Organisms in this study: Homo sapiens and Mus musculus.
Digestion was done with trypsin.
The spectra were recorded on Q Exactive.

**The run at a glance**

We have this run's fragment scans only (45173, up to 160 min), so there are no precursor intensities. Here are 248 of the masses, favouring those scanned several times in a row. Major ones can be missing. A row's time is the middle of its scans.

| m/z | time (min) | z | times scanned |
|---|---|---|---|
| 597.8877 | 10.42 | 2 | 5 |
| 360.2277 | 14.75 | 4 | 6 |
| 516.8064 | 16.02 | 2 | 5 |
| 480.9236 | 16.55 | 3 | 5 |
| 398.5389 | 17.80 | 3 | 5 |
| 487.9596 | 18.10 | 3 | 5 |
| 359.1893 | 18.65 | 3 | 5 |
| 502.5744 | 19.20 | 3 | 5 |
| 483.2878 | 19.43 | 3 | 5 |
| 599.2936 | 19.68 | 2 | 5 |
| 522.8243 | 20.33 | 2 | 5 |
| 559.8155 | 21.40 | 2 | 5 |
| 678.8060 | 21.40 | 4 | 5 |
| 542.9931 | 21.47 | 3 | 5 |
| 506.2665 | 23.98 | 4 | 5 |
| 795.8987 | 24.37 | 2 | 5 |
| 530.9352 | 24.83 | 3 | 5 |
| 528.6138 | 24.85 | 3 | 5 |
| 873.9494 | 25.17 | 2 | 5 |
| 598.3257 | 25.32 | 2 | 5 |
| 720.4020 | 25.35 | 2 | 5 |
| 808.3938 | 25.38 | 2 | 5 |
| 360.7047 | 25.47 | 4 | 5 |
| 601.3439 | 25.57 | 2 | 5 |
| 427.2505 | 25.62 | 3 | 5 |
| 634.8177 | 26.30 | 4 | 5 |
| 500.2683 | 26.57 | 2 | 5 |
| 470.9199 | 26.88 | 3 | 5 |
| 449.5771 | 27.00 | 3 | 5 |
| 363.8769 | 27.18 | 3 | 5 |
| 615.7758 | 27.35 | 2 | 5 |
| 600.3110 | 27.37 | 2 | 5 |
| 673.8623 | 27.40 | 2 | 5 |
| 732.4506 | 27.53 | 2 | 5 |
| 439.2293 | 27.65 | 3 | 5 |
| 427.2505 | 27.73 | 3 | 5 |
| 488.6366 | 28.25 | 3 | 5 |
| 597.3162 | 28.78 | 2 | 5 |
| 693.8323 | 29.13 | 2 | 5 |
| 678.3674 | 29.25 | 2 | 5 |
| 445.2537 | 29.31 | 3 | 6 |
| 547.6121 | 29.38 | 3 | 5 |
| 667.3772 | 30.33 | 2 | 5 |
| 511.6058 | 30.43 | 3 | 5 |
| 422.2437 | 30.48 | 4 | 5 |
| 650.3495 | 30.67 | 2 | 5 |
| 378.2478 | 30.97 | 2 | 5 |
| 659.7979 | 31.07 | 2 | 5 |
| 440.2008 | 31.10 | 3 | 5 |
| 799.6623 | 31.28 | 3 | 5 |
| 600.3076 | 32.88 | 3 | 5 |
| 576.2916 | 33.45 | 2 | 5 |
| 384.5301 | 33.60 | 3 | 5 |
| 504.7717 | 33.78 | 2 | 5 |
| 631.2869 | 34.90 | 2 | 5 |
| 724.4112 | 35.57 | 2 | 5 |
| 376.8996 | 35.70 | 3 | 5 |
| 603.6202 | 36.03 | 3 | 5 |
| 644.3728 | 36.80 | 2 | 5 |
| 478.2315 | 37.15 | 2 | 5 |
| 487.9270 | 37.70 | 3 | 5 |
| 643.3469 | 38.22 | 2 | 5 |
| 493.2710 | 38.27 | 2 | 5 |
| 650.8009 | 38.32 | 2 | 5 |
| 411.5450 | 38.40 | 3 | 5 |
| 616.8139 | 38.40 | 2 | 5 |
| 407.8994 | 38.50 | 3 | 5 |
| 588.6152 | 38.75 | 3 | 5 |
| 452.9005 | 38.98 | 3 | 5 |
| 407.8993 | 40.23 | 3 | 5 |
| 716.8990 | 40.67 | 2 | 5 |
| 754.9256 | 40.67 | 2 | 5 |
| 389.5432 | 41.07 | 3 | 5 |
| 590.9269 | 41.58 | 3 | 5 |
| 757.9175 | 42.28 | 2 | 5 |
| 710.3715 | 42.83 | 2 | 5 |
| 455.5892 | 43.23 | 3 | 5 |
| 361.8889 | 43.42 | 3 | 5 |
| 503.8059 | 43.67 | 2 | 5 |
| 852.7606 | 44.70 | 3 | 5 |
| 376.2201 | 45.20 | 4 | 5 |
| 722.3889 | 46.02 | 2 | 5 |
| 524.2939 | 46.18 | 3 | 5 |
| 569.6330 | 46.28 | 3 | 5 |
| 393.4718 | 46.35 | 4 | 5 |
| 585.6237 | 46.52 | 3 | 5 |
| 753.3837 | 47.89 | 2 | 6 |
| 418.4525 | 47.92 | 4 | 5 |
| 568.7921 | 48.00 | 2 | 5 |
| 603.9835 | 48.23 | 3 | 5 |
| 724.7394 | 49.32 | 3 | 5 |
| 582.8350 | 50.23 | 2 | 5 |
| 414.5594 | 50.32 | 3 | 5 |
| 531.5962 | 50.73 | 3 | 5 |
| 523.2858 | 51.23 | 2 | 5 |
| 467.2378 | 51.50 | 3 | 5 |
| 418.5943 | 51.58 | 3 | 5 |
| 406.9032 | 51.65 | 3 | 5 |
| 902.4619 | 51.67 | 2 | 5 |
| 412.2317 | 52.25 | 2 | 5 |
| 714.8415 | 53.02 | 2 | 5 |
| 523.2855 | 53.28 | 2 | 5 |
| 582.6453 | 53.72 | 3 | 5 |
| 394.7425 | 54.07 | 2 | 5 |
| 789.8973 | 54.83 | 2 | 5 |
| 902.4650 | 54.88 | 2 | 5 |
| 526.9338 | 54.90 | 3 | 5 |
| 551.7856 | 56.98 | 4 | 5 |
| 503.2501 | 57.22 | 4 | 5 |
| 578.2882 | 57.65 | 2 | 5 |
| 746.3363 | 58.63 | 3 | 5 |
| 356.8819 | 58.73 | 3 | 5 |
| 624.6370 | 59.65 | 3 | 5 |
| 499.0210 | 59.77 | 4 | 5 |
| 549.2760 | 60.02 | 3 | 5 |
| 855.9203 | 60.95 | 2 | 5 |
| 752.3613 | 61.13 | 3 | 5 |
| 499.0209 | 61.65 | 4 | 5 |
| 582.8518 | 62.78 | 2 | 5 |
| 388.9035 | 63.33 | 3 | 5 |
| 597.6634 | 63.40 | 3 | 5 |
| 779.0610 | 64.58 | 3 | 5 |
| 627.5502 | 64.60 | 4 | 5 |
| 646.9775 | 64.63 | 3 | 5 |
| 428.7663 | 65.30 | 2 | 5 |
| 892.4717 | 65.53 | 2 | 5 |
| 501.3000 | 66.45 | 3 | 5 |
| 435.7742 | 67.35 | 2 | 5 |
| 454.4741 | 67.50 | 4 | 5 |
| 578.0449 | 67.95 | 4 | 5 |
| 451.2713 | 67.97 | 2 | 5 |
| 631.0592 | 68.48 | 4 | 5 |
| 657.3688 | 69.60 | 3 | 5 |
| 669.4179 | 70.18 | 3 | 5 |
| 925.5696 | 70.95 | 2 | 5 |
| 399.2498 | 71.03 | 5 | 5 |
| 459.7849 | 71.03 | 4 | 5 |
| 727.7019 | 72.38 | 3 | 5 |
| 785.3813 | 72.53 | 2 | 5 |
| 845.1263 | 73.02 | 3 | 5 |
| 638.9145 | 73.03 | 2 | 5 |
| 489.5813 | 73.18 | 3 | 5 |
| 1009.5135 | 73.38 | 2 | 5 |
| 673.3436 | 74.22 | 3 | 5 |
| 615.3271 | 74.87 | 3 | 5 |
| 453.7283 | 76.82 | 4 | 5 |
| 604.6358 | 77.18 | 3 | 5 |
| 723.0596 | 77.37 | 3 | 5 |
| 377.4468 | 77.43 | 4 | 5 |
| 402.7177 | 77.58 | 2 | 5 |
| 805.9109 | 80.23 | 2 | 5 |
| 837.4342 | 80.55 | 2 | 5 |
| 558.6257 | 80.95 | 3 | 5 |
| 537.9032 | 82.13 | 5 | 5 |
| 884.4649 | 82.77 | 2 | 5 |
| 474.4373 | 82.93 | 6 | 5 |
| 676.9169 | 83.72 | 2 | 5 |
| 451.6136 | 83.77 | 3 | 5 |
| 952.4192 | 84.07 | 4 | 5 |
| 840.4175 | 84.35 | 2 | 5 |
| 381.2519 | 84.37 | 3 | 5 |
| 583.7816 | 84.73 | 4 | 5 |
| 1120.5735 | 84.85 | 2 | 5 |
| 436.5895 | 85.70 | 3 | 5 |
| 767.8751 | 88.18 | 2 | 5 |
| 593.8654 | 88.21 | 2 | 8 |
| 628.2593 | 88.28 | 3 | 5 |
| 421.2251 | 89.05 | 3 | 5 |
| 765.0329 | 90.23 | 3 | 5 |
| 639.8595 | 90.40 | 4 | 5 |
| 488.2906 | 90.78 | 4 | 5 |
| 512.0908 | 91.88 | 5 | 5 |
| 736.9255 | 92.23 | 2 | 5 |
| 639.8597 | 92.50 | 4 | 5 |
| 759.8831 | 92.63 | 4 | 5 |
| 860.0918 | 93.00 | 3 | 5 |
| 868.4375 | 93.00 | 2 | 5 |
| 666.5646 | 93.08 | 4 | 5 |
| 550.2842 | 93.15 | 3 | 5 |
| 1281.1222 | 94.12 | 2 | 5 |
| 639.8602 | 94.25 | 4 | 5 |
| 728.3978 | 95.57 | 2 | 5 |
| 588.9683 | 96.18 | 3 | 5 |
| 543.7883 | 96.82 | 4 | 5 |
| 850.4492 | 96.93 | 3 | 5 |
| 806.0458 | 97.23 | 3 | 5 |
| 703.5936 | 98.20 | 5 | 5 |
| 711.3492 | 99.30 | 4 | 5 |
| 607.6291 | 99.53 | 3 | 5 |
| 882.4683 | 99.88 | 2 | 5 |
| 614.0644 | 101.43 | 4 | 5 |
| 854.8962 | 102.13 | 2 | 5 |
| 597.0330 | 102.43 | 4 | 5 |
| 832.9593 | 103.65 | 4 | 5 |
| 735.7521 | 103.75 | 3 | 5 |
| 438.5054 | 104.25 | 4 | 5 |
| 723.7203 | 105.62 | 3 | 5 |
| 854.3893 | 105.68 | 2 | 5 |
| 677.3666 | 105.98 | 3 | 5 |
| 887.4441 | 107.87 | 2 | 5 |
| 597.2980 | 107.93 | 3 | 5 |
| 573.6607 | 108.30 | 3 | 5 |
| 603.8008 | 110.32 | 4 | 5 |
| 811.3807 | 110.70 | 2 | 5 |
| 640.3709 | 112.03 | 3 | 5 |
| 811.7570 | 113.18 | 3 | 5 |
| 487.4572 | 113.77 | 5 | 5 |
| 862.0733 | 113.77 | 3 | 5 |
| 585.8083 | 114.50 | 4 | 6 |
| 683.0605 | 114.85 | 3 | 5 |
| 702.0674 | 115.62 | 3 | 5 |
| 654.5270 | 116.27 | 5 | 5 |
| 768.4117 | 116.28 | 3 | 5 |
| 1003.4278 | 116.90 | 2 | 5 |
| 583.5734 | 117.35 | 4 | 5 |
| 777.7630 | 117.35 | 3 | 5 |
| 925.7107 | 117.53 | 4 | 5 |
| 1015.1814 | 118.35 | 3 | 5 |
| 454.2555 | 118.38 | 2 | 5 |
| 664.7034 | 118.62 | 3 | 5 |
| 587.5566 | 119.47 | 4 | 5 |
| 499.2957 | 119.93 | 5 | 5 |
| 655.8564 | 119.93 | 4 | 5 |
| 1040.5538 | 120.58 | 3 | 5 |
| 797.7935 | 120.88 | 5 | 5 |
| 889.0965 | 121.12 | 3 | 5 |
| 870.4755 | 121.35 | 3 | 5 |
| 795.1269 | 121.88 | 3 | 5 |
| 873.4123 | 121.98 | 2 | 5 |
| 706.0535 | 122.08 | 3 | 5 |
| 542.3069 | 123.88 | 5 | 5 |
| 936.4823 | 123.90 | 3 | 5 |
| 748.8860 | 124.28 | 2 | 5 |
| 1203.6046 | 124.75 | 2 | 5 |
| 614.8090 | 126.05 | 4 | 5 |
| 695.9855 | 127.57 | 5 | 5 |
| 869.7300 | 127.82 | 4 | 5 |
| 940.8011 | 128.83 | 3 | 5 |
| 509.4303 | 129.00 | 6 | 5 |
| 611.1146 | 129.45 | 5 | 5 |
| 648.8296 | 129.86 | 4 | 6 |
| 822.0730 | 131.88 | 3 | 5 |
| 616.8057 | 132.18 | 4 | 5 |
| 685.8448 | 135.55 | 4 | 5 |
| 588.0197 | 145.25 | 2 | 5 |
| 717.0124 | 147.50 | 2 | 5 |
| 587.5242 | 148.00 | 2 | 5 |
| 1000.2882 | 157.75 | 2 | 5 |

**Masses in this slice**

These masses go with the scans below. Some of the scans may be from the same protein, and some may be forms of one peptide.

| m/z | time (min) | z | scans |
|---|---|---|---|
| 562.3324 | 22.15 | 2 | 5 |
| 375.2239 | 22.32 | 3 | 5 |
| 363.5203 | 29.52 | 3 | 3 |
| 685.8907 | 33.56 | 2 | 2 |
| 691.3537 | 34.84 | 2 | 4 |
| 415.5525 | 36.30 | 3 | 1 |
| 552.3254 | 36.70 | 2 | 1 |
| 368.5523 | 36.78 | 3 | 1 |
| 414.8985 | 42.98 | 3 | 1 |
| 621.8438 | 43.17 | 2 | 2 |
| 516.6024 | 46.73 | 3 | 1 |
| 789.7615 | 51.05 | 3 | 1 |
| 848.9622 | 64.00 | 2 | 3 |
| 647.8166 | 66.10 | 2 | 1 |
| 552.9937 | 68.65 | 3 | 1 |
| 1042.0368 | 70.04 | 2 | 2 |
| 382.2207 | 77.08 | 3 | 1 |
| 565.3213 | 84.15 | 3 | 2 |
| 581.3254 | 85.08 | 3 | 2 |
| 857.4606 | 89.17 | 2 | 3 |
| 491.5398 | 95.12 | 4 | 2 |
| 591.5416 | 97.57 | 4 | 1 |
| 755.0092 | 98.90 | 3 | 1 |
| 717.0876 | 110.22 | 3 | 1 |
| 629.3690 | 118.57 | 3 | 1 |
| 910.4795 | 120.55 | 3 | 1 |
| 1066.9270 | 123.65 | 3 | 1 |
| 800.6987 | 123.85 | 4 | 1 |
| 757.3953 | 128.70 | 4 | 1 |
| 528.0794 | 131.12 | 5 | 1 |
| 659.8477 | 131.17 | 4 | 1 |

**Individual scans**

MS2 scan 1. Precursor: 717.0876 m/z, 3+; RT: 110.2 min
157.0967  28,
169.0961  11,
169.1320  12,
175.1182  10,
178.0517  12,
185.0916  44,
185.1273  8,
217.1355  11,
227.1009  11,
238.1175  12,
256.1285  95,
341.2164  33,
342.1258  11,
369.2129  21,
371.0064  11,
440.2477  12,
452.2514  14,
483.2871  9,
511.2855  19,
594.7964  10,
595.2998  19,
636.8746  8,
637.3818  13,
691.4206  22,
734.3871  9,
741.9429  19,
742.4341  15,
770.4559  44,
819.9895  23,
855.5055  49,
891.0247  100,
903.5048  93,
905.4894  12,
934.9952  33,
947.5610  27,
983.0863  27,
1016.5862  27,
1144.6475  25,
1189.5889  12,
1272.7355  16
Peptide: SPAIAAVGPIKQLPDFKQIR
Estimated confidence: very strong, 99%
Source protein: Mitochondrial-processing peptidase subunit beta (PMPCB, O75439)
Identified fragments: 175.12 [y1], 691.42 [y5], 903.50 [y7], 452.25 [y7^2], 1016.59 [y8], 1144.65 [y9], 1272.74 [y10], 636.87 [y10^2], 741.94 [y12^2], 770.46 [y13^2], 819.99 [y14^2], 855.51 [y15^2], 891.02 [y16^2], 947.56 [y17^2], 983.09 [y18^2], 185.09 [b2], 256.13 [b3], 369.21 [b4], 440.25 [b5], 511.29 [b6], 238.12 [b3-18], 157.10 [a2], 341.22 [a4], 169.10 [int(PA)], 185.13 [int(AI)], 637.38 [y10^2 M+1]

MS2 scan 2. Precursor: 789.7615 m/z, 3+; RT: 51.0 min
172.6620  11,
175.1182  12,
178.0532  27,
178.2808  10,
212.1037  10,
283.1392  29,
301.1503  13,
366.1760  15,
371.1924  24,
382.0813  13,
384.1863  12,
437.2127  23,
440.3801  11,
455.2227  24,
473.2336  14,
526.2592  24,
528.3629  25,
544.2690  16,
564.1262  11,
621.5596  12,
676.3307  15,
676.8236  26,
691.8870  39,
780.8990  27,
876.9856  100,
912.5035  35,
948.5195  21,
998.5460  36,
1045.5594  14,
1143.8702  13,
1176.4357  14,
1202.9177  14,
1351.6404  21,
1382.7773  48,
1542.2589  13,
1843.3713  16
Peptide: AASAATAAPTATPAAQESGTIPKKR
Estimated confidence: strong, 90%
Source protein: Alkyldihydroxyacetonephosphate synthase, peroxisomal (AGPS, O00116)
Identified fragments: 175.12 [y1], 528.36 [y4], 1382.78 [y13], 691.89 [y13^2], 876.99 [y17^2], 912.50 [y18^2], 998.55 [y20^2], 301.15 [b4], 473.23 [b6], 544.27 [b7], 212.10 [b3-18], 283.14 [b4-18], 455.22 [b6-18], 526.26 [b7-18], 371.19 [int(PTAT)]

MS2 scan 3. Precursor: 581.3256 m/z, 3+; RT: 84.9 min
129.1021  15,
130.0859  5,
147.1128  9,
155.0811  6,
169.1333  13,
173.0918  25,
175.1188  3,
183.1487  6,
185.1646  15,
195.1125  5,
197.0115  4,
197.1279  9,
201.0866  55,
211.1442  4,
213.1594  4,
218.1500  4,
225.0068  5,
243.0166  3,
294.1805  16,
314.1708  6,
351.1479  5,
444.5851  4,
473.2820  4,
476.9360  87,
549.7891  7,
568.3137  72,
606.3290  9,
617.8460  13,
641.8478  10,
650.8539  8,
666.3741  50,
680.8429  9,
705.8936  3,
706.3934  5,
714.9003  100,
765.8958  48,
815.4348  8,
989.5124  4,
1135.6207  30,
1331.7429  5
Peptide: AELPPVPGGPRGPGELAK
Estimated confidence: strong, 90%
Source protein: Endonuclease G, mitochondrial (ENDOG, Q14249)
Identified fragments: 147.11 [y1], 218.15 [y2], 1135.62 [y12], 568.31 [y12^2], 617.85 [y13^2], 1331.74 [y14], 666.37 [y14^2], 714.90 [y15^2], 476.94 [y15^3], 201.09 [b2], 314.17 [b3], 641.85 [b14^2], 129.10 [y1-18], 130.09 [y1-17], 705.89 [y15-18^2], 706.39 [y15-17^2], 173.09 [a2], 155.08 [int(PG)], 169.13 [int(PV-28)], 183.15 [int(LP-28)], 195.11 [int(PP)], 197.13 [int(PV)], 211.14 [int(LP)], 294.18 [int(PPV)]

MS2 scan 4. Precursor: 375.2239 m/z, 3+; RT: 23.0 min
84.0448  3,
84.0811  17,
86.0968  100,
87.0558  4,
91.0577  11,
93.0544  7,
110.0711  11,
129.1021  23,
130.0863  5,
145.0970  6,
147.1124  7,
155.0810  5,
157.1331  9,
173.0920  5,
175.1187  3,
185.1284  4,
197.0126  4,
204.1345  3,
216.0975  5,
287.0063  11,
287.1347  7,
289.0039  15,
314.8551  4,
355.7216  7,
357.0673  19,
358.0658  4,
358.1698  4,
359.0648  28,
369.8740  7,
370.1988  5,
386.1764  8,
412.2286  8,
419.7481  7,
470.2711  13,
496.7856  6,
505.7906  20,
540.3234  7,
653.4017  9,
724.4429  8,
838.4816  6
Peptide: IATNALKGHAK
Estimated confidence: very strong, 99%
Source protein: 2',5'-phosphodiesterase 12 (PDE12, Q6L8Q7)
Identified fragments: 147.11 [y1], 412.23 [y4], 540.32 [y5], 653.40 [y6], 724.44 [y7], 838.48 [y8], 419.75 [y8^2], 470.27 [y9^2], 505.79 [y10^2], 185.13 [b2], 129.10 [y1-18], 130.09 [y1-17], 496.79 [y10-18^2], 157.13 [a2], 145.10 [int(AT-28)], 155.08 [int(AT-18)], 173.09 [int(AT)], 216.10 [int(TN)], 287.13 [int(ATN)], 358.17 [int(ATNA)], 84.08 [imm(K-17)], 86.10 [imm(L/I)], 87.06 [imm(N)], 110.07 [imm(H)]

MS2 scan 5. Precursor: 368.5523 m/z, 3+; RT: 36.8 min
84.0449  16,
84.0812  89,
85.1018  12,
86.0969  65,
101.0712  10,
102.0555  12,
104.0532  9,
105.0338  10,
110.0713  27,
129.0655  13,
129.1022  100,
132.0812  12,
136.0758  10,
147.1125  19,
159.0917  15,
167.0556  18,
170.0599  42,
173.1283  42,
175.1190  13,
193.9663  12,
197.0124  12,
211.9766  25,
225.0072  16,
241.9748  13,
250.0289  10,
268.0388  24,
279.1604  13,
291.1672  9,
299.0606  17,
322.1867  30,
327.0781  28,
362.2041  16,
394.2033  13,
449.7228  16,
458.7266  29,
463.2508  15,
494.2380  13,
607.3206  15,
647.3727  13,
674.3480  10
Peptide: AGSLKAITAGSK
Estimated confidence: very strong, 99%
Source protein: Endonuclease G, mitochondrial (ENDOG, Q14249)
Identified fragments: 147.11 [y1], 291.17 [y3], 362.20 [y4], 463.25 [y5], 647.37 [y7], 129.07 [b2], 129.10 [y1-18], 101.07 [a2], 84.08 [imm(K-17)], 86.10 [imm(L/I)]

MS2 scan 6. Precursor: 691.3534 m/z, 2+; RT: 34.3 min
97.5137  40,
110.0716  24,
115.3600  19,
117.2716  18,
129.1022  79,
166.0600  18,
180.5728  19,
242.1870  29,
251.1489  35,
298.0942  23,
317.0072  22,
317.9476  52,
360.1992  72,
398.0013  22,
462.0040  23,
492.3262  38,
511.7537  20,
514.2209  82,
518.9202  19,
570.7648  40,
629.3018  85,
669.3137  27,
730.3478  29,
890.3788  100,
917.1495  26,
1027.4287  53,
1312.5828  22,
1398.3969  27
Peptide: LKLHC(+57.02)TPGDGQR
Estimated confidence: very strong, 99%
Source protein: 2',5'-phosphodiesterase 12 (PDE12, Q6L8Q7)
Identified fragments: 360.20 [y3], 629.30 [y6], 730.35 [y7], 890.38 [y8], 1027.43 [y9], 514.22 [y9^2], 570.76 [y10^2], 242.19 [b2], 492.33 [b4], 511.75 [b9^2], 251.15 [int(LH)], 298.09 [int(HC(+57.02))], 110.07 [imm(H)]

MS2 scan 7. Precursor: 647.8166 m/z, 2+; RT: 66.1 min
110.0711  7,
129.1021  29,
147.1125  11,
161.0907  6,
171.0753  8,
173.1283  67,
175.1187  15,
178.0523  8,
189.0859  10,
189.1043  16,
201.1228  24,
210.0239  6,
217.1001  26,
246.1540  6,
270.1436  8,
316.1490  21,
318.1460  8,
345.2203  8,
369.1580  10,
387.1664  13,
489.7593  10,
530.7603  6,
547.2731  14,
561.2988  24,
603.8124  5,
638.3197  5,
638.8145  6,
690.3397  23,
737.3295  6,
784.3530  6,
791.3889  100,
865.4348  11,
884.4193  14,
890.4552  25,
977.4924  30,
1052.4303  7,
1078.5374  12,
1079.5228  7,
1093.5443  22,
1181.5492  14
Peptide: LCTSVTESEVAR
Estimated confidence: very strong, 99%
Source protein: Mitochondrial-processing peptidase subunit beta (PMPCB, O75439)
Identified fragments: 175.12 [y1], 246.15 [y2], 345.22 [y3], 561.30 [y5], 690.34 [y6], 791.39 [y7], 890.46 [y8], 977.49 [y9], 1078.54 [y10], 1181.55 [y11], 217.10 [b2], 318.15 [b3], 530.76 [y10-18^2], 387.17 [b4-18], 189.10 [a2], 638.81 [precursor-18^2], 161.09 [int(TS-28)], 171.08 [int(TS-18)], 173.13 [int(VT-28)], 189.09 [int(TS)], 201.12 [int(VT)], 316.15 [int(SEV)]

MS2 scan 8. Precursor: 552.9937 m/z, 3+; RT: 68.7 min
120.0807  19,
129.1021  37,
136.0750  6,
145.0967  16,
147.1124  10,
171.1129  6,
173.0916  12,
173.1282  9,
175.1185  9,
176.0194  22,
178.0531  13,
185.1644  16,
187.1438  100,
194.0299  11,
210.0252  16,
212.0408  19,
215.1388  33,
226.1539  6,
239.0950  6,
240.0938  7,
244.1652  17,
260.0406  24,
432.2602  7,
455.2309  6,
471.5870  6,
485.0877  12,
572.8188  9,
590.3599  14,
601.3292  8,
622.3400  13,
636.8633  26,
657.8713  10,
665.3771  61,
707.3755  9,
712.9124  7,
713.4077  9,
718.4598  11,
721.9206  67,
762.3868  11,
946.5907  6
Peptide: TILGPTENIKSISRK
Estimated confidence: strong, 90%
Source protein: Mitochondrial-processing peptidase subunit beta (PMPCB, O75439)
Identified fragments: 147.11 [y1], 590.36 [y5], 718.46 [y6], 636.86 [y11^2], 665.38 [y12^2], 721.92 [y13^2], 215.14 [b2], 129.10 [y1-18], 712.91 [y13-18^2], 713.41 [y13-17^2], 187.14 [a2], 171.11 [int(LG)]

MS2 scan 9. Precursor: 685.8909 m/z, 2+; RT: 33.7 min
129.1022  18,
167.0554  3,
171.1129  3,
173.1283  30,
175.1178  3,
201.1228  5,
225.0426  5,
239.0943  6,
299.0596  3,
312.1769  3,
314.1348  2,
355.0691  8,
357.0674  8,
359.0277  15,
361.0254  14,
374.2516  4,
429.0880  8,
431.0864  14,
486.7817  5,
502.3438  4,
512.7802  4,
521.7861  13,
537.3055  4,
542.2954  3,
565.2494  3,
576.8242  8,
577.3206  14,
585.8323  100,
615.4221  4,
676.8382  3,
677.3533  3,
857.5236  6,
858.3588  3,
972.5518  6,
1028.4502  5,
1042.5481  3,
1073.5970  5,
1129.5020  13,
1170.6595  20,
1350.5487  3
Peptide: SIPTDNQIKARK
Estimated confidence: very strong, 99%
Source protein: NAD(P)H dehydrogenase [quinone] 1 (NQO1, P15559)
Identified fragments: 374.25 [y3], 502.34 [y4], 615.42 [y5], 857.52 [y7], 972.55 [y8], 486.78 [y8^2], 1073.60 [y9], 537.31 [y9^2], 1170.66 [y10], 585.83 [y10^2], 201.12 [b2], 129.10 [y1-18], 576.82 [y10-18^2], 577.32 [y10-17^2], 173.13 [a2], 314.13 [int(PTD)]

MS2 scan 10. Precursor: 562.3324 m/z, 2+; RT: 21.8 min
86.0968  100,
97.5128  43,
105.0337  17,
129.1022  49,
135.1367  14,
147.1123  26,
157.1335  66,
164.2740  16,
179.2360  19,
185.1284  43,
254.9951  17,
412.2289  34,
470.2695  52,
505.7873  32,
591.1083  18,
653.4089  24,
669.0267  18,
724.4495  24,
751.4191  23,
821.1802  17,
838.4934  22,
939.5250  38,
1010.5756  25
The same neutral mass as scan 4, at another charge. Shared peaks include that scan's b2, y1, y4, y6, y7, y8, y9^2 and y10^2.
Peptide: IATNALKGHAK
Estimated confidence: very strong, 99%
Source protein: 2',5'-phosphodiesterase 12 (PDE12, Q6L8Q7)
Identified fragments: 147.11 [y1], 412.23 [y4], 653.41 [y6], 724.45 [y7], 838.49 [y8], 939.53 [y9], 470.27 [y9^2], 1010.58 [y10], 505.79 [y10^2], 185.13 [b2], 129.10 [y1-18], 157.13 [a2], 86.10 [imm(L/I)]

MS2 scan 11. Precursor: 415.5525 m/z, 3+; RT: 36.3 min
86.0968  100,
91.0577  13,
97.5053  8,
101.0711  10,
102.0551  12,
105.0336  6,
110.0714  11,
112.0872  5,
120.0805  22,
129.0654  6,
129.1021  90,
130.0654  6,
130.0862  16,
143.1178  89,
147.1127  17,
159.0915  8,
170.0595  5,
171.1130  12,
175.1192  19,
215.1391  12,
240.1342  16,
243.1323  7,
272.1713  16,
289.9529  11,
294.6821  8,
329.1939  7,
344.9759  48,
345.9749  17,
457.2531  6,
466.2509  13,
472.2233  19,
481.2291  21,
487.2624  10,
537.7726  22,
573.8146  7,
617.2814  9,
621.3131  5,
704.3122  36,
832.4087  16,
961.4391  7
Peptide: GIIEKSC(+57.02)QGPR
Estimated confidence: very strong, 99%
Source protein: Alkyldihydroxyacetonephosphate synthase, peroxisomal (AGPS, O00116)
Identified fragments: 175.12 [y1], 272.17 [y2], 329.19 [y3], 457.25 [y4], 617.28 [y5], 704.31 [y6], 832.41 [y7], 961.44 [y8], 481.23 [y8^2], 537.77 [y9^2], 171.11 [b2], 472.22 [y8-18^2], 143.12 [a2], 215.14 [int(IE-28)], 243.13 [int(IE)], 86.10 [imm(L/I)], 101.07 [imm(Q)], 102.06 [imm(E)], 112.09 [imm(R-17)]

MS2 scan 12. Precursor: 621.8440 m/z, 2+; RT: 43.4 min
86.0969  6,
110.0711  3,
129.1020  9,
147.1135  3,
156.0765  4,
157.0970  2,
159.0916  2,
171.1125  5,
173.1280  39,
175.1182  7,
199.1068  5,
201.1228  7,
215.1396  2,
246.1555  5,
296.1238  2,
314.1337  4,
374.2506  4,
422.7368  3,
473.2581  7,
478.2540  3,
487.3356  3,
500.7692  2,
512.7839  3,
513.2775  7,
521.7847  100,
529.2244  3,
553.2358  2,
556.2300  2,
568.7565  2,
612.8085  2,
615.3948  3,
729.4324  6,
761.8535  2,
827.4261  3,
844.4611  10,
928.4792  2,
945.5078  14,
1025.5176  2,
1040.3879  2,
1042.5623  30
Compared with scan 9, the neutral mass is about 128.09 Da lighter. Recurring here: that scan's b2. Shifted by that mass: scan 9's y3 to 246.16 (y2 here), y4 to 374.25 (y3 here), y5 to 487.34 (y4 here), y7 to 729.43 (y6 here), y8 to 844.46 (y7 here).
Peptide: SIPTDNQIKAR
Estimated confidence: very strong, 99%
Source protein: NAD(P)H dehydrogenase [quinone] 1 (NQO1, P15559)
Identified fragments: 175.12 [y1], 246.16 [y2], 374.25 [y3], 487.34 [y4], 615.39 [y5], 729.43 [y6], 844.46 [y7], 422.74 [y7^2], 945.51 [y8], 473.26 [y8^2], 1042.56 [y9], 521.78 [y9^2], 201.12 [b2], 928.48 [y8-17], 512.78 [y9-18^2], 173.13 [a2], 171.11 [int(PT-28)], 199.11 [int(PT)], 296.12 [int(PTD-18)], 314.13 [int(PTD)], 86.10 [imm(L/I)]

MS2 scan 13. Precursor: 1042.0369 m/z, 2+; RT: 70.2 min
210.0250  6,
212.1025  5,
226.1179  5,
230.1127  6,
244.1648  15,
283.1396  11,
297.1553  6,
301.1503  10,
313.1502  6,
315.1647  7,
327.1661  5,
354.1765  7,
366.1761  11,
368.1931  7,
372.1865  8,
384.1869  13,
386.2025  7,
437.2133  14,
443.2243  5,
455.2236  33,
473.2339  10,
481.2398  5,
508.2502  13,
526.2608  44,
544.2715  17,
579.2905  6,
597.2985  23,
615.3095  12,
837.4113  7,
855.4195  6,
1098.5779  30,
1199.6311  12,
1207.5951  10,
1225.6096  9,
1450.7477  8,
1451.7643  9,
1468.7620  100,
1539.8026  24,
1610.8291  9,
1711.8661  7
Against scan 2, the neutral mass is about 284.20 Da lighter. The peaks in common include scan 2's b4, b6 and b7. Shifted by that mass: scan 2's y4 to 244.16 (y2 here), y13 to 1098.58 (y11 here).
Peptide: AASAATAAPTATPAAQESGTIPK
Estimated confidence: strong, 90%
Source protein: Alkyldihydroxyacetonephosphate synthase, peroxisomal (AGPS, O00116)
Identified fragments: 244.16 [y2], 1098.58 [y11], 1199.63 [y12], 1468.76 [y15], 1539.80 [y16], 1610.83 [y17], 1711.87 [y18], 230.11 [b3], 301.15 [b4], 372.19 [b5], 473.23 [b6], 544.27 [b7], 615.31 [b8], 1450.75 [y15-18], 212.10 [b3-18], 283.14 [b4-18], 354.18 [b5-18], 455.22 [b6-18], 526.26 [b7-18], 597.30 [b8-18], 315.16 [int(AATA)], 368.19 [int(PAAQ)]

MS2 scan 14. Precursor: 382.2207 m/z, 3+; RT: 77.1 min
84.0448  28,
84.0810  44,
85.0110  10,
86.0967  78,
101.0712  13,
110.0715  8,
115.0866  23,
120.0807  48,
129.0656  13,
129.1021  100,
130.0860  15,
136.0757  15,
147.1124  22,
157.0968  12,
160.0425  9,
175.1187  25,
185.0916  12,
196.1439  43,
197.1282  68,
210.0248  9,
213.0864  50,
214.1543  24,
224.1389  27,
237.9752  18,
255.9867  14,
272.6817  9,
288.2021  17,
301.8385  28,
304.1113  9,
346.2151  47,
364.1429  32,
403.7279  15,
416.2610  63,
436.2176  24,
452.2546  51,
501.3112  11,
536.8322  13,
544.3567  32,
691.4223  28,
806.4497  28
Against scan 1, the neutral mass is about 1004.60 Da lighter. Recurring here: scan 1's y1, y5 and y7^2.
Peptide: QLPDFKQIR
Estimated confidence: very strong, 99%
Source protein: Mitochondrial-processing peptidase subunit beta (PMPCB, O75439)
Identified fragments: 175.12 [y1], 288.20 [y2], 416.26 [y3], 544.36 [y4], 272.68 [y4^2], 691.42 [y5], 346.22 [y5^2], 806.45 [y6], 403.73 [y6^2], 452.25 [y7^2], 301.84 [y7^3], 224.14 [b2-18], 436.22 [b4-18], 101.07 [a1], 214.15 [a2], 185.09 [int(PD-28)], 213.09 [int(PD)], 84.04 [imm(Q-17)], 84.08 [imm(K-17)], 86.10 [imm(L/I)], 120.08 [imm(F)]

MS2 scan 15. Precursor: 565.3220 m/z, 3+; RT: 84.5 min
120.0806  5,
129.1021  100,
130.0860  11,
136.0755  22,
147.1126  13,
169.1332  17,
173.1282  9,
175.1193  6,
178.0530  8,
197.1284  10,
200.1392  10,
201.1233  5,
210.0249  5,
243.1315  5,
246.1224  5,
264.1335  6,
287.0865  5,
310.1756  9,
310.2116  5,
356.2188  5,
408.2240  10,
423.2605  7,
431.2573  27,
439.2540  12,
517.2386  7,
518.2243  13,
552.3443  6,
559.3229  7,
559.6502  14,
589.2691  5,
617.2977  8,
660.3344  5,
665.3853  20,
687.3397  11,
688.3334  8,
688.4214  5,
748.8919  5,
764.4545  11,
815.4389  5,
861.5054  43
Peptide: QYKDVAKPVIELYK
Estimated confidence: strong, 90%
Source protein: Adenylate kinase 4, mitochondrial (AK4, P27144)
Identified fragments: 147.11 [y1], 310.18 [y2], 423.26 [y3], 665.39 [y5], 764.45 [y6], 861.51 [y7], 431.26 [y7^2], 129.10 [y1-18], 130.09 [y1-17], 517.24 [b4-18], 518.22 [b4-17], 617.30 [b5-17], 687.34 [b6-18], 688.33 [b6-17], 815.44 [b7-18], 408.22 [b7-18^2], 264.13 [a2], 559.32 [precursor-18^3], 559.65 [precursor-17^3], 169.13 [int(PV-28)], 197.13 [int(PV)], 200.14 [int(AK)], 243.13 [int(IE)], 310.21 [int(PVI)], 356.22 [int(IEL)], 439.25 [int(PVIE)], 136.08 [imm(Y)]

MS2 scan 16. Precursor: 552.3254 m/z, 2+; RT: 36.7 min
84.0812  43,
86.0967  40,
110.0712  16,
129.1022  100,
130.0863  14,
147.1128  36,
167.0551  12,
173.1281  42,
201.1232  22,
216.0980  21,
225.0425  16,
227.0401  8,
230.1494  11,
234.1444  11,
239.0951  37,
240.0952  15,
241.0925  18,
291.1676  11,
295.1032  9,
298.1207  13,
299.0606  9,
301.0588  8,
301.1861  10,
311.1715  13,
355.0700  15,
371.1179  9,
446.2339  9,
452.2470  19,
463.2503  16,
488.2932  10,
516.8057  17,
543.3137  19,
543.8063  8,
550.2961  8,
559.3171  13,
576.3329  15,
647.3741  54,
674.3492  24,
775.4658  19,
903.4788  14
Same neutral mass as scan 5, at another charge and at about the same time. Shared peaks include scan 5's y1, y3, y5 and y7.
Peptide: AGSLKAITAGSK
Estimated confidence: very strong, 99%
Source protein: Endonuclease G, mitochondrial (ENDOG, Q14249)
Identified fragments: 147.11 [y1], 234.14 [y2], 291.17 [y3], 463.25 [y5], 576.33 [y6], 647.37 [y7], 775.47 [y8], 488.29 [y10^2], 516.81 [y11^2], 216.10 [b3], 129.10 [y1-18], 130.09 [y1-17], 311.17 [b4-18], 543.31 [precursor-18^2], 543.81 [precursor-17^2], 84.08 [imm(K-17)], 86.10 [imm(L/I)]

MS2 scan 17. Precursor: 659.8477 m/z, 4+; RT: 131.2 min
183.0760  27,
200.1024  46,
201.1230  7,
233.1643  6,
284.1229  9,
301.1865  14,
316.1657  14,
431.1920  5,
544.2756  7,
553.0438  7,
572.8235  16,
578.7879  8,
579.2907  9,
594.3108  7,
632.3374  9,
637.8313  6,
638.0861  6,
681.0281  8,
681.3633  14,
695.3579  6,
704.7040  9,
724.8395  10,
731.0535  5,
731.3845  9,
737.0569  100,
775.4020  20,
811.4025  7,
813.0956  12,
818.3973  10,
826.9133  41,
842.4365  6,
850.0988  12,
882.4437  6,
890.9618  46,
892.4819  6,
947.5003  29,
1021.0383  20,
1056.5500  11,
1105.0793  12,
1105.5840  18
Peptide: AQLDPAFIKTYEDIKENLESRR
Estimated confidence: strong, 90%
Source protein: 3-mercaptopyruvate sulfurtransferase (MPST, P25325)
Identified fragments: 572.82 [y9^2], 826.91 [y13^2], 890.96 [y14^2], 594.31 [y14^3], 947.50 [y15^2], 1021.04 [y16^2], 681.03 [y16^3], 1056.55 [y17^2], 704.70 [y17^3], 1105.08 [y18^2], 737.06 [y18^3], 775.40 [y19^3], 813.10 [y20^3], 200.10 [b2], 818.40 [y13-17^2], 882.44 [y14-17^2], 183.08 [b2-17], 284.12 [int(DPA)], 316.17 [int(PAF)], 431.19 [int(DPAF)], 681.36 [y16^3 M+1], 1105.58 [y18^2 M+1]

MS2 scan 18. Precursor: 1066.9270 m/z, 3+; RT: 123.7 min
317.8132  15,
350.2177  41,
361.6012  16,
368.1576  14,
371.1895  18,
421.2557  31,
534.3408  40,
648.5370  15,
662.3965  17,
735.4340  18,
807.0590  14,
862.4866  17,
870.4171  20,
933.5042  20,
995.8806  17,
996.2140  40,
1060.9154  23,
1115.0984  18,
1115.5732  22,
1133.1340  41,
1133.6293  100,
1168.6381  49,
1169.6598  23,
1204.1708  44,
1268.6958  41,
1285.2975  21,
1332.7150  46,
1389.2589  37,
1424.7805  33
Peptide: VLHALQEAAPEVVQPTTVQSSTIPSLLRGR as its M+1 isotope
Estimated confidence: weak, 60%
Source protein: Probable ATP-dependent RNA helicase DDX28 (DDX28, Q9NUL7), if the peptide is right
Identified fragments: 1133.13 [y21^2], 1168.64 [y22^2], 1204.17 [y23^2], 1268.70 [y24^2], 1332.72 [y25^2], 1389.26 [y26^2], 1424.78 [y27^2], 995.88 [y28^3], 350.22 [b3], 421.26 [b4], 534.34 [b5], 662.40 [b6], 862.49 [b8], 933.50 [b9], 1169.66 [y11-17], 1060.92 [precursor-17^3], 371.19 [int(LQE)], 996.21 [y28^3 M+1], 1133.63 [y21^2 M+1]

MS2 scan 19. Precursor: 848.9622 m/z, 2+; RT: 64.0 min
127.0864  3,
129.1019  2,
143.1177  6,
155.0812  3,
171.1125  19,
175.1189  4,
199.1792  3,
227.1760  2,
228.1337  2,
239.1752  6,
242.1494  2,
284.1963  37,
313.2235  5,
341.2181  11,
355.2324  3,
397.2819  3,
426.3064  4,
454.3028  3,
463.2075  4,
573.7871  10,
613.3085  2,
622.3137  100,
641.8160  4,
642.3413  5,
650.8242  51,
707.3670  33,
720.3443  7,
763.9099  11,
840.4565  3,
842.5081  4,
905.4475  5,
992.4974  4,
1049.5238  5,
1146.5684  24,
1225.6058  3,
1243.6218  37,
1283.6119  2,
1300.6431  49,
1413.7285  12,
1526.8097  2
Peptide: AVILGPPGSGKGTVC(+57.02)QR
Estimated confidence: very strong, 99%
Source protein: Adenylate kinase 4, mitochondrial (AK4, P27144)
Identified fragments: 175.12 [y1], 463.21 [y3], 720.34 [y6], 992.50 [y9], 1049.52 [y10], 1146.57 [y11], 573.79 [y11^2], 1243.62 [y12], 622.31 [y12^2], 1300.64 [y13], 650.82 [y13^2], 1413.73 [y14], 707.37 [y14^2], 1526.81 [y15], 763.91 [y15^2], 171.11 [b2], 284.20 [b3], 397.28 [b4], 454.30 [b5], 1225.61 [y12-18], 613.31 [y12-18^2], 1283.61 [y13-17], 641.82 [y13-18^2], 143.12 [a2], 426.31 [a5], 840.46 [precursor-17^2], 127.09 [int(GP-28)], 155.08 [int(GP)], 199.18 [int(IL-28)], 227.18 [int(IL)]

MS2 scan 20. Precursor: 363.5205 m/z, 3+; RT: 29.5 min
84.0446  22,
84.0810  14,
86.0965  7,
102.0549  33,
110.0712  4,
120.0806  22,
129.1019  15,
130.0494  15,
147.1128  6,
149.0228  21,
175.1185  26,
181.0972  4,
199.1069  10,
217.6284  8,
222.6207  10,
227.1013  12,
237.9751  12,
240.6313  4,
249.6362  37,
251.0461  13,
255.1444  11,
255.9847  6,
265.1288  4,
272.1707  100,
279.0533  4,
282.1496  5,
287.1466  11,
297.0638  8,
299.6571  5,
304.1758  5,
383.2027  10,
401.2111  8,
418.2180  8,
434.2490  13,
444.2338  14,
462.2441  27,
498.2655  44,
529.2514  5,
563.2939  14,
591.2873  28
Peptide: FRGTEPEPR
Estimated confidence: very strong, 99%
Source protein: 3-mercaptopyruvate sulfurtransferase (MPST, P25325)
Identified fragments: 175.12 [y1], 272.17 [y2], 401.21 [y3], 498.27 [y4], 249.64 [y4^2], 304.18 [b2], 462.24 [b4], 591.29 [b5], 255.14 [y2-17], 383.20 [y3-18], 240.63 [y4-18^2], 287.15 [b2-17], 444.23 [b4-18], 222.62 [b4-18^2], 434.25 [a4], 563.29 [a5], 199.11 [int(EP-28)], 227.10 [int(EP)], 84.04 [imm(E-18)], 102.05 [imm(E)], 120.08 [imm(F)]

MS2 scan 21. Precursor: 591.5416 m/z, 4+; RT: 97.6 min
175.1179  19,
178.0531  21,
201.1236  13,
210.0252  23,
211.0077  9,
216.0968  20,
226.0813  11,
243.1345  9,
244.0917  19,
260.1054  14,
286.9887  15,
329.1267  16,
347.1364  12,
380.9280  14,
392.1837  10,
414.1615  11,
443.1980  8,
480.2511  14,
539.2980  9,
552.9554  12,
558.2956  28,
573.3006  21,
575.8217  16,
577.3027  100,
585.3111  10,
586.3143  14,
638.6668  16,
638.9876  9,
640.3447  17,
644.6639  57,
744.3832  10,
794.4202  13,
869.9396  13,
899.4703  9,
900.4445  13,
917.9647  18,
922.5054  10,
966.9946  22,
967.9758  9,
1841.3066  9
Peptide: NESTPPSEELELDKWKTTMK
Estimated confidence: strong, 90%
Source protein: tRNA methyltransferase 10 homolog C (TRMT10C, Q7L0Y3)
Identified fragments: 480.25 [y4], 794.42 [y6], 922.51 [y7], 575.82 [y9^2], 640.34 [y10^2], 917.96 [y15^2], 644.66 [y16^3], 244.09 [b2], 226.08 [b2-18], 414.16 [b4-18], 216.10 [a2]

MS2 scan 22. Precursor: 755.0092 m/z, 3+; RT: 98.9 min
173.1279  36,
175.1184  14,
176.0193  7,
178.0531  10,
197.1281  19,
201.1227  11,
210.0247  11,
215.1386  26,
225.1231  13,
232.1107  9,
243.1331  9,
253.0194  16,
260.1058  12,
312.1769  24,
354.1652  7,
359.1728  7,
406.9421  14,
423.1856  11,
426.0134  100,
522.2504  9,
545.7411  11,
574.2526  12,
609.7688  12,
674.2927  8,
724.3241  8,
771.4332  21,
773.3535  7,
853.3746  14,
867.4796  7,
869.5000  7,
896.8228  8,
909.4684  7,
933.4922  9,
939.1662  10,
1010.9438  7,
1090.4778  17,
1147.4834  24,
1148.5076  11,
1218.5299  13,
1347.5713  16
Peptide: ELESVC(+57.02)VVEAGPGTC(+57.02)TFDHR
Estimated confidence: strong, 90%
Source protein: 2',5'-phosphodiesterase 12 (PDE12, Q6L8Q7)
Identified fragments: 175.12 [y1], 312.18 [y2], 1090.48 [y9], 545.74 [y9^2], 1147.48 [y10], 574.25 [y10^2], 1218.53 [y11], 609.77 [y11^2], 1347.57 [y12], 674.29 [y12^2], 773.35 [y14^2], 853.37 [y15^2], 1010.94 [y18^2], 243.13 [b2], 225.12 [b2-18], 354.17 [b3-18], 215.14 [a2], 359.17 [int(VC(+57.02)V)]

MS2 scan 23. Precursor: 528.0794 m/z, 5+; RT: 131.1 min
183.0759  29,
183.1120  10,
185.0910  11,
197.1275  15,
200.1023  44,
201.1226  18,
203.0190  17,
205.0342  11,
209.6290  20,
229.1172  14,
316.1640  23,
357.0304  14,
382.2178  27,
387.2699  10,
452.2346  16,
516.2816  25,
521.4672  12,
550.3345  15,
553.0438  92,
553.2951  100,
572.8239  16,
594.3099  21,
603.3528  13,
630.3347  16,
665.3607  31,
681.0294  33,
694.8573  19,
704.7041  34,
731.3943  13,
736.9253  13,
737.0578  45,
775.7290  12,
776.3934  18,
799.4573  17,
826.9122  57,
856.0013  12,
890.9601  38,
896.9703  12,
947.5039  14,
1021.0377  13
The same neutral mass as scan 17, at another charge and at about the same time. The peaks in common include scan 17's y13^2, y14^2, y14^3, y15^2, y16^2, y16^3, y17^3 and y18^3.
Peptide: AQLDPAFIKTYEDIKENLESRR
Estimated confidence: very strong, 99%
Source protein: 3-mercaptopyruvate sulfurtransferase (MPST, P25325)
Identified fragments: 209.63 [y3^2], 452.23 [y7^2], 516.28 [y8^2], 572.82 [y9^2], 382.22 [y9^3], 630.33 [y10^2], 694.86 [y11^2], 776.39 [y12^2], 826.91 [y13^2], 890.96 [y14^2], 594.31 [y14^3], 947.50 [y15^2], 1021.04 [y16^2], 681.03 [y16^3], 704.70 [y17^3], 737.06 [y18^3], 200.10 [b2], 183.08 [b2-17], 201.12 [int(LD-28)], 229.12 [int(LD)], 316.16 [int(PAF)]

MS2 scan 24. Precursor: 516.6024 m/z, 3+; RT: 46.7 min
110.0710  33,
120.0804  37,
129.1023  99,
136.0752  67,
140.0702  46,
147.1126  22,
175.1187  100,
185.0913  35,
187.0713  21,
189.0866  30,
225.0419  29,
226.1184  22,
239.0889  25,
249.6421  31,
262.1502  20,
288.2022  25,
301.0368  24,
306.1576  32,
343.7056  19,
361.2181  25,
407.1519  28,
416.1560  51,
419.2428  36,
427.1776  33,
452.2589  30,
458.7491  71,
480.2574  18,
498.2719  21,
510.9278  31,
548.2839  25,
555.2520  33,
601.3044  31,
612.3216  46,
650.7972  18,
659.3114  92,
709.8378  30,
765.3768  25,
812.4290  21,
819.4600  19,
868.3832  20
Peptide: STNKSAFSINHVSR
Estimated confidence: very strong, 99%
Source protein: SUN domain-containing protein 1 (SUN1, O94901)
Identified fragments: 175.12 [y1], 262.15 [y2], 361.22 [y3], 498.27 [y4], 249.64 [y4^2], 612.32 [y5], 812.43 [y7], 480.26 [y8^2], 189.09 [b2], 510.93 [precursor-17^3], 110.07 [imm(H)], 120.08 [imm(F)]

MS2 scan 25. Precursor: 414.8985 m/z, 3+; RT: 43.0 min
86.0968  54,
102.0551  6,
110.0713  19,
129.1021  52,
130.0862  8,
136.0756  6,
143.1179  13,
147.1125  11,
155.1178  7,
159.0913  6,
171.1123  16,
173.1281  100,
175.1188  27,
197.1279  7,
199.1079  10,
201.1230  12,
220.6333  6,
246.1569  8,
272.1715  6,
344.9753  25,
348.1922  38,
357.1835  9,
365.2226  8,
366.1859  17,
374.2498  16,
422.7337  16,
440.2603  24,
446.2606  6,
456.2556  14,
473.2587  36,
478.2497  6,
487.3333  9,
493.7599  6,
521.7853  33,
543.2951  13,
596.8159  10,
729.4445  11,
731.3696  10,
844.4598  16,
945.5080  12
The same neutral mass as scan 12, at another charge and at about the same time. Shared peaks include that scan's y3, y4, y6, y7, y7^2, y8, y8^2 and y9^2.
Peptide: SIPTDNQIKAR
Estimated confidence: very strong, 99%
Source protein: NAD(P)H dehydrogenase [quinone] 1 (NQO1, P15559)
Identified fragments: 175.12 [y1], 246.16 [y2], 374.25 [y3], 487.33 [y4], 729.44 [y6], 365.22 [y6^2], 844.46 [y7], 422.73 [y7^2], 945.51 [y8], 473.26 [y8^2], 521.79 [y9^2], 348.19 [y9^3], 201.12 [b2], 173.13 [a2], 171.11 [int(PT-28)], 199.11 [int(PT)], 86.10 [imm(L/I)]

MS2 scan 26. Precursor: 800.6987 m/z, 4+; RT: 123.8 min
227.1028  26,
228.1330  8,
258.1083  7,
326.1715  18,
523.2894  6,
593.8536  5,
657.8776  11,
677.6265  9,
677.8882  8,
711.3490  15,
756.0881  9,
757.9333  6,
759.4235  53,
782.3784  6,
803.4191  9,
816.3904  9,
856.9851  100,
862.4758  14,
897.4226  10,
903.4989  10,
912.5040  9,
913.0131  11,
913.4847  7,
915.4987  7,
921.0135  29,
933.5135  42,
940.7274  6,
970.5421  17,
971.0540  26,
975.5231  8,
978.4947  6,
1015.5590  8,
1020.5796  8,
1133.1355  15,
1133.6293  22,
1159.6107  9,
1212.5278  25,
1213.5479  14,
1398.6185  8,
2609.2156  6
Peptide: VLHALQEAAPEVVQPTTVQSSTIPSLLRGR as its M+2 isotope
Estimated confidence: strong, 90%
Source protein: Probable ATP-dependent RNA helicase DDX28 (DDX28, Q9NUL7)
Identified fragments: 593.85 [y11^2], 657.88 [y12^2], 757.93 [y14^2], 856.99 [y16^2], 921.01 [y17^2], 970.54 [y18^2], 1133.14 [y21^2], 862.48 [b8], 933.51 [b9], 1159.61 [b11], 912.50 [y17-17^2], 915.50 [b9-18], 227.10 [int(PE)], 228.13 [int(VQ)], 258.11 [int(QE)], 326.17 [int(PEV)], 913.01 [y17-17^2 M+1], 1133.63 [y21^2 M+1]

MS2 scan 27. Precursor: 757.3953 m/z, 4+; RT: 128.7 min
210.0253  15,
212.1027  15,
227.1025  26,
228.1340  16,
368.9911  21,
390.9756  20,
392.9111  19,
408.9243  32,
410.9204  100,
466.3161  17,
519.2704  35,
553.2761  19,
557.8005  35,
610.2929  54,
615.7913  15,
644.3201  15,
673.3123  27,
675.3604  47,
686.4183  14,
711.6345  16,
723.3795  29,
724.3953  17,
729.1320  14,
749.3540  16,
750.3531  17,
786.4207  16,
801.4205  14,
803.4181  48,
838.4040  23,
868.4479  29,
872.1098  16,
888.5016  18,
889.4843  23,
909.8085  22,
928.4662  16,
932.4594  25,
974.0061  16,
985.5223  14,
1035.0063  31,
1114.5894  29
Peptide: IRPVPEYQKYGSVAFPNFEQGVAC(+57.02)LR as its M+1 isotope
Estimated confidence: strong, 90%
Source protein: Alkyldihydroxyacetonephosphate synthase, peroxisomal (AGPS, O00116)
Identified fragments: 519.27 [y4], 675.36 [y6], 803.42 [y7], 932.46 [y8], 466.32 [b4], 974.01 [b17^2], 786.42 [b14-17^2], 228.13 [int(GVA)]

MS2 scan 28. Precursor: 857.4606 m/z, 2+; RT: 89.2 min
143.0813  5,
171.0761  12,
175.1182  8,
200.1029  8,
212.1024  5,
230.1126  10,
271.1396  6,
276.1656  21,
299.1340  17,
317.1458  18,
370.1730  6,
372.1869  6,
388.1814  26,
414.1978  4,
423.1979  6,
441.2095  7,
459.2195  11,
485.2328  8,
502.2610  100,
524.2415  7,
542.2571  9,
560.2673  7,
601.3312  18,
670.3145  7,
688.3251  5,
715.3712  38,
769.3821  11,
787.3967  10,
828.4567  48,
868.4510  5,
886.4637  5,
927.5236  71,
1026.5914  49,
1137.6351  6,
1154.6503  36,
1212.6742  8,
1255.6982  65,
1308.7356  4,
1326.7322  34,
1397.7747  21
Peptide: STQAATQVVLNVPETR
Estimated confidence: very strong, 99%
Source protein: Mitochondrial-processing peptidase subunit beta (PMPCB, O75439)
Identified fragments: 175.12 [y1], 276.17 [y2], 502.26 [y4], 601.33 [y5], 715.37 [y6], 828.46 [y7], 927.52 [y8], 1026.59 [y9], 1154.65 [y10], 1255.70 [y11], 1326.73 [y12], 1397.77 [y13], 317.15 [b3], 388.18 [b4], 459.22 [b5], 560.27 [b6], 688.33 [b7], 787.40 [b8], 886.46 [b9], 485.23 [y4-17], 1137.64 [y10-17], 1308.74 [y12-18], 171.08 [b2-18], 299.13 [b3-18], 370.17 [b4-18], 441.21 [b5-18], 542.26 [b6-18], 670.31 [b7-18], 769.38 [b8-18], 868.45 [b9-18], 143.08 [int(AA)], 200.10 [int(QA)], 212.10 [int(TQ-18)], 230.11 [int(TQ)], 271.14 [int(QAA)], 372.19 [int(TQAA)]

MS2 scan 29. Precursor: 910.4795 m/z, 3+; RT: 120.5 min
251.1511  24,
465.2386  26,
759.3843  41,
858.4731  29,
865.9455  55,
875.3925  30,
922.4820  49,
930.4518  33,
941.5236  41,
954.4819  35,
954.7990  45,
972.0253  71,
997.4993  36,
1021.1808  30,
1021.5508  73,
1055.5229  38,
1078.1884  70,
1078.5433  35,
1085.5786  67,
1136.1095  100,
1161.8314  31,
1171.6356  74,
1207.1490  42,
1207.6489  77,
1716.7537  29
Peptide: STQAATQVVLNVPETRVTC(+57.02)LESGLR
Estimated confidence: strong, 90%
Source protein: Mitochondrial-processing peptidase subunit beta (PMPCB, O75439)
Identified fragments: 759.38 [y13^2], 865.95 [y15^2], 922.48 [y16^2], 972.03 [y17^2], 1021.55 [y18^2], 1085.58 [y19^2], 1136.11 [y20^2], 1171.64 [y21^2], 1207.15 [y22^2], 1207.65 [y22^2 M+1]

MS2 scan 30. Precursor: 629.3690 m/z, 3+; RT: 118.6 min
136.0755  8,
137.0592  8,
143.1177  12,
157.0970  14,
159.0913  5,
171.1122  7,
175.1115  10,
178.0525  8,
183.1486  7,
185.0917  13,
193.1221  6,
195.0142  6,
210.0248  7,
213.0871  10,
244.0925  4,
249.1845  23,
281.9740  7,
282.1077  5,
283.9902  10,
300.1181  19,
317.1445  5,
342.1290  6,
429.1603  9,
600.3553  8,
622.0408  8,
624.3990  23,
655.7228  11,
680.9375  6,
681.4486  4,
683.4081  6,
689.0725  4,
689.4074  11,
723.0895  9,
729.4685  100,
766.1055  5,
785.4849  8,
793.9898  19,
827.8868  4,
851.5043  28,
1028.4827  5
Peptide: SPDEPLPVVRIPVALQR
Estimated confidence: strong, 90%
Source protein: Probable ATP-dependent RNA helicase DDX28 (DDX28, Q9NUL7)
Identified fragments: 624.40 [y11^2], 680.94 [y12^2], 729.47 [y13^2], 793.99 [y14^2], 851.50 [y15^2], 600.36 [y16^3], 185.09 [b2], 300.12 [b3], 429.16 [b4], 785.48 [y14-17^2], 282.11 [b3-18], 157.10 [a2], 143.12 [int(VA-28)], 171.11 [int(VA)], 213.09 [int(PD)], 342.13 [int(PDE)]

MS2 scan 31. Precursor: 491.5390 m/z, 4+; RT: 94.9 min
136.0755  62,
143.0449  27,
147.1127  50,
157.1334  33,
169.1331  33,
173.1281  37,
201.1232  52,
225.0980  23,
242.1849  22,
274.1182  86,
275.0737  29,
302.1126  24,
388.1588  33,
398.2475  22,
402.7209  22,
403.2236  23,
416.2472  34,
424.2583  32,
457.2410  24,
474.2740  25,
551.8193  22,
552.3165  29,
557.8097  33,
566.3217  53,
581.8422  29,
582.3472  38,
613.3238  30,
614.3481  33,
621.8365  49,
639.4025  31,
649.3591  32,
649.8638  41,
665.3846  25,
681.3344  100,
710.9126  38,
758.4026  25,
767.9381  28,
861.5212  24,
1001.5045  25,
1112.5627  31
Peptide: LRQYKDVAKPVIELYK
Estimated confidence: strong, 90%
Source protein: Adenylate kinase 4, mitochondrial (AK4, P27144)
Identified fragments: 147.11 [y1], 665.38 [y5], 398.25 [b3], 402.72 [b6^2], 551.82 [b9^2], 136.08 [imm(Y)], 403.22 [b6^2 M+1], 552.32 [b9^2 M+1]

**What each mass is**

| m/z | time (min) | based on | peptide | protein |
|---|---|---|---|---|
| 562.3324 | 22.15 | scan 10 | IATNALKGHAK | PDE12 |
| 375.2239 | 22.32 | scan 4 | IATNALKGHAK | PDE12 |
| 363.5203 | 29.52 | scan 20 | FRGTEPEPR | MPST |
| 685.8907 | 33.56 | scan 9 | SIPTDNQIKARK | NQO1 |
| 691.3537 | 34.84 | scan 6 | LKLHC(+57.02)TPGDGQR | PDE12 |
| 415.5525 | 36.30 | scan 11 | GIIEKSC(+57.02)QGPR | AGPS |
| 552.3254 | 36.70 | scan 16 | AGSLKAITAGSK | ENDOG |
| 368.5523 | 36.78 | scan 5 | AGSLKAITAGSK | ENDOG |
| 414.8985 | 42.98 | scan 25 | SIPTDNQIKAR | NQO1 |
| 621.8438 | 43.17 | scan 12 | SIPTDNQIKAR | NQO1 |
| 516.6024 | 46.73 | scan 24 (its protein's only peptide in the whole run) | STNKSAFSINHVSR | SUN1 (rests on one peptide) |
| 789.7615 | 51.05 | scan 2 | AASAATAAPTATPAAQESGTIPKKR | AGPS |
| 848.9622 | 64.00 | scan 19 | AVILGPPGSGKGTVC(+57.02)QR | AK4 |
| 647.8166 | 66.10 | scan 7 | LCTSVTESEVAR | PMPCB |
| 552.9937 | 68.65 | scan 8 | TILGPTENIKSISRK | PMPCB |
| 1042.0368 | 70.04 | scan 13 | AASAATAAPTATPAAQESGTIPK | AGPS |
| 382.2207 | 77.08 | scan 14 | QLPDFKQIR | PMPCB |
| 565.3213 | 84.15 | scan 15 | QYKDVAKPVIELYK | AK4 |
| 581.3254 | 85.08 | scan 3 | AELPPVPGGPRGPGELAK | ENDOG |
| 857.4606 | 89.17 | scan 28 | STQAATQVVLNVPETR | PMPCB |
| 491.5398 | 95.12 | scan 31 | LRQYKDVAKPVIELYK | AK4 |
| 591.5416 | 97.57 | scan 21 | NESTPPSEELELDKWKTTMK | TRMT10C |
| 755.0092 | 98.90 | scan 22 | ELESVC(+57.02)VVEAGPGTC(+57.02)TFDHR | PDE12 |
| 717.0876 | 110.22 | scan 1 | SPAIAAVGPIKQLPDFKQIR | PMPCB |
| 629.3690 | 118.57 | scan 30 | SPDEPLPVVRIPVALQR | DDX28 |
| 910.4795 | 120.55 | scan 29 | STQAATQVVLNVPETRVTC(+57.02)LESGLR | PMPCB |
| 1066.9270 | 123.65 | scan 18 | VLHALQEAAPEVVQPTTVQSSTIPSLLRGR as its M+1 isotope (uncertain) | DDX28, if the peptide is right |
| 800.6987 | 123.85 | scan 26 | VLHALQEAAPEVVQPTTVQSSTIPSLLRGR as its M+2 isotope | DDX28 |
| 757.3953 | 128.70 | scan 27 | IRPVPEYQKYGSVAFPNFEQGVAC(+57.02)LR as its M+1 isotope | AGPS |
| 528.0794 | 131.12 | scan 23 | AQLDPAFIKTYEDIKENLESRR | MPST |
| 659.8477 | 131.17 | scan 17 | AQLDPAFIKTYEDIKENLESRR | MPST |

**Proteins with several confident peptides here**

- Scans 1, 7, 8, 14, 28 and 29: 6 peptides of Mitochondrial-processing peptidase subunit beta (PMPCB, O75439). These scans cover residues 44-68, 210-224, 388-399 and 462-481 of its 489 residues.
- Scans 2, 11, 13 and 27: 4 peptides of Alkyldihydroxyacetonephosphate synthase, peroxisomal (AGPS, O00116). These scans cover residues 63-87, 343-353 and 381-406 of its 658 residues.
- Scans 3, 5 and 16: 2 peptides of Endonuclease G, mitochondrial (ENDOG, Q14249). These scans cover residues 49-66 and 286-297 of its 297 residues.
- Scans 4, 6, 10 and 22: 3 peptides of 2',5'-phosphodiesterase 12 (PDE12, Q6L8Q7). These scans cover residues 78-88, 246-257 and 263-282 of its 609 residues.
- Scans 9, 12 and 25: 2 peptides of NAD(P)H dehydrogenase [quinone] 1 (NQO1, P15559). These scans cover residues 263-274 of its 274 residues.
- Scans 15, 19 and 31: 3 peptides of Adenylate kinase 4, mitochondrial (AK4, P27144). These scans cover residues 8-24 and 171-186 of its 223 residues.
- Scans 17, 20 and 23: 2 peptides of 3-mercaptopyruvate sulfurtransferase (MPST, P25325). These scans cover residues 156-177 and 189-197 of its 297 residues.
- Scans 26 and 30: 2 peptides of Probable ATP-dependent RNA helicase DDX28 (DDX28, Q9NUL7). These scans cover residues 28-44 and 137-166 of its 540 residues. Scan 18 may belong here too.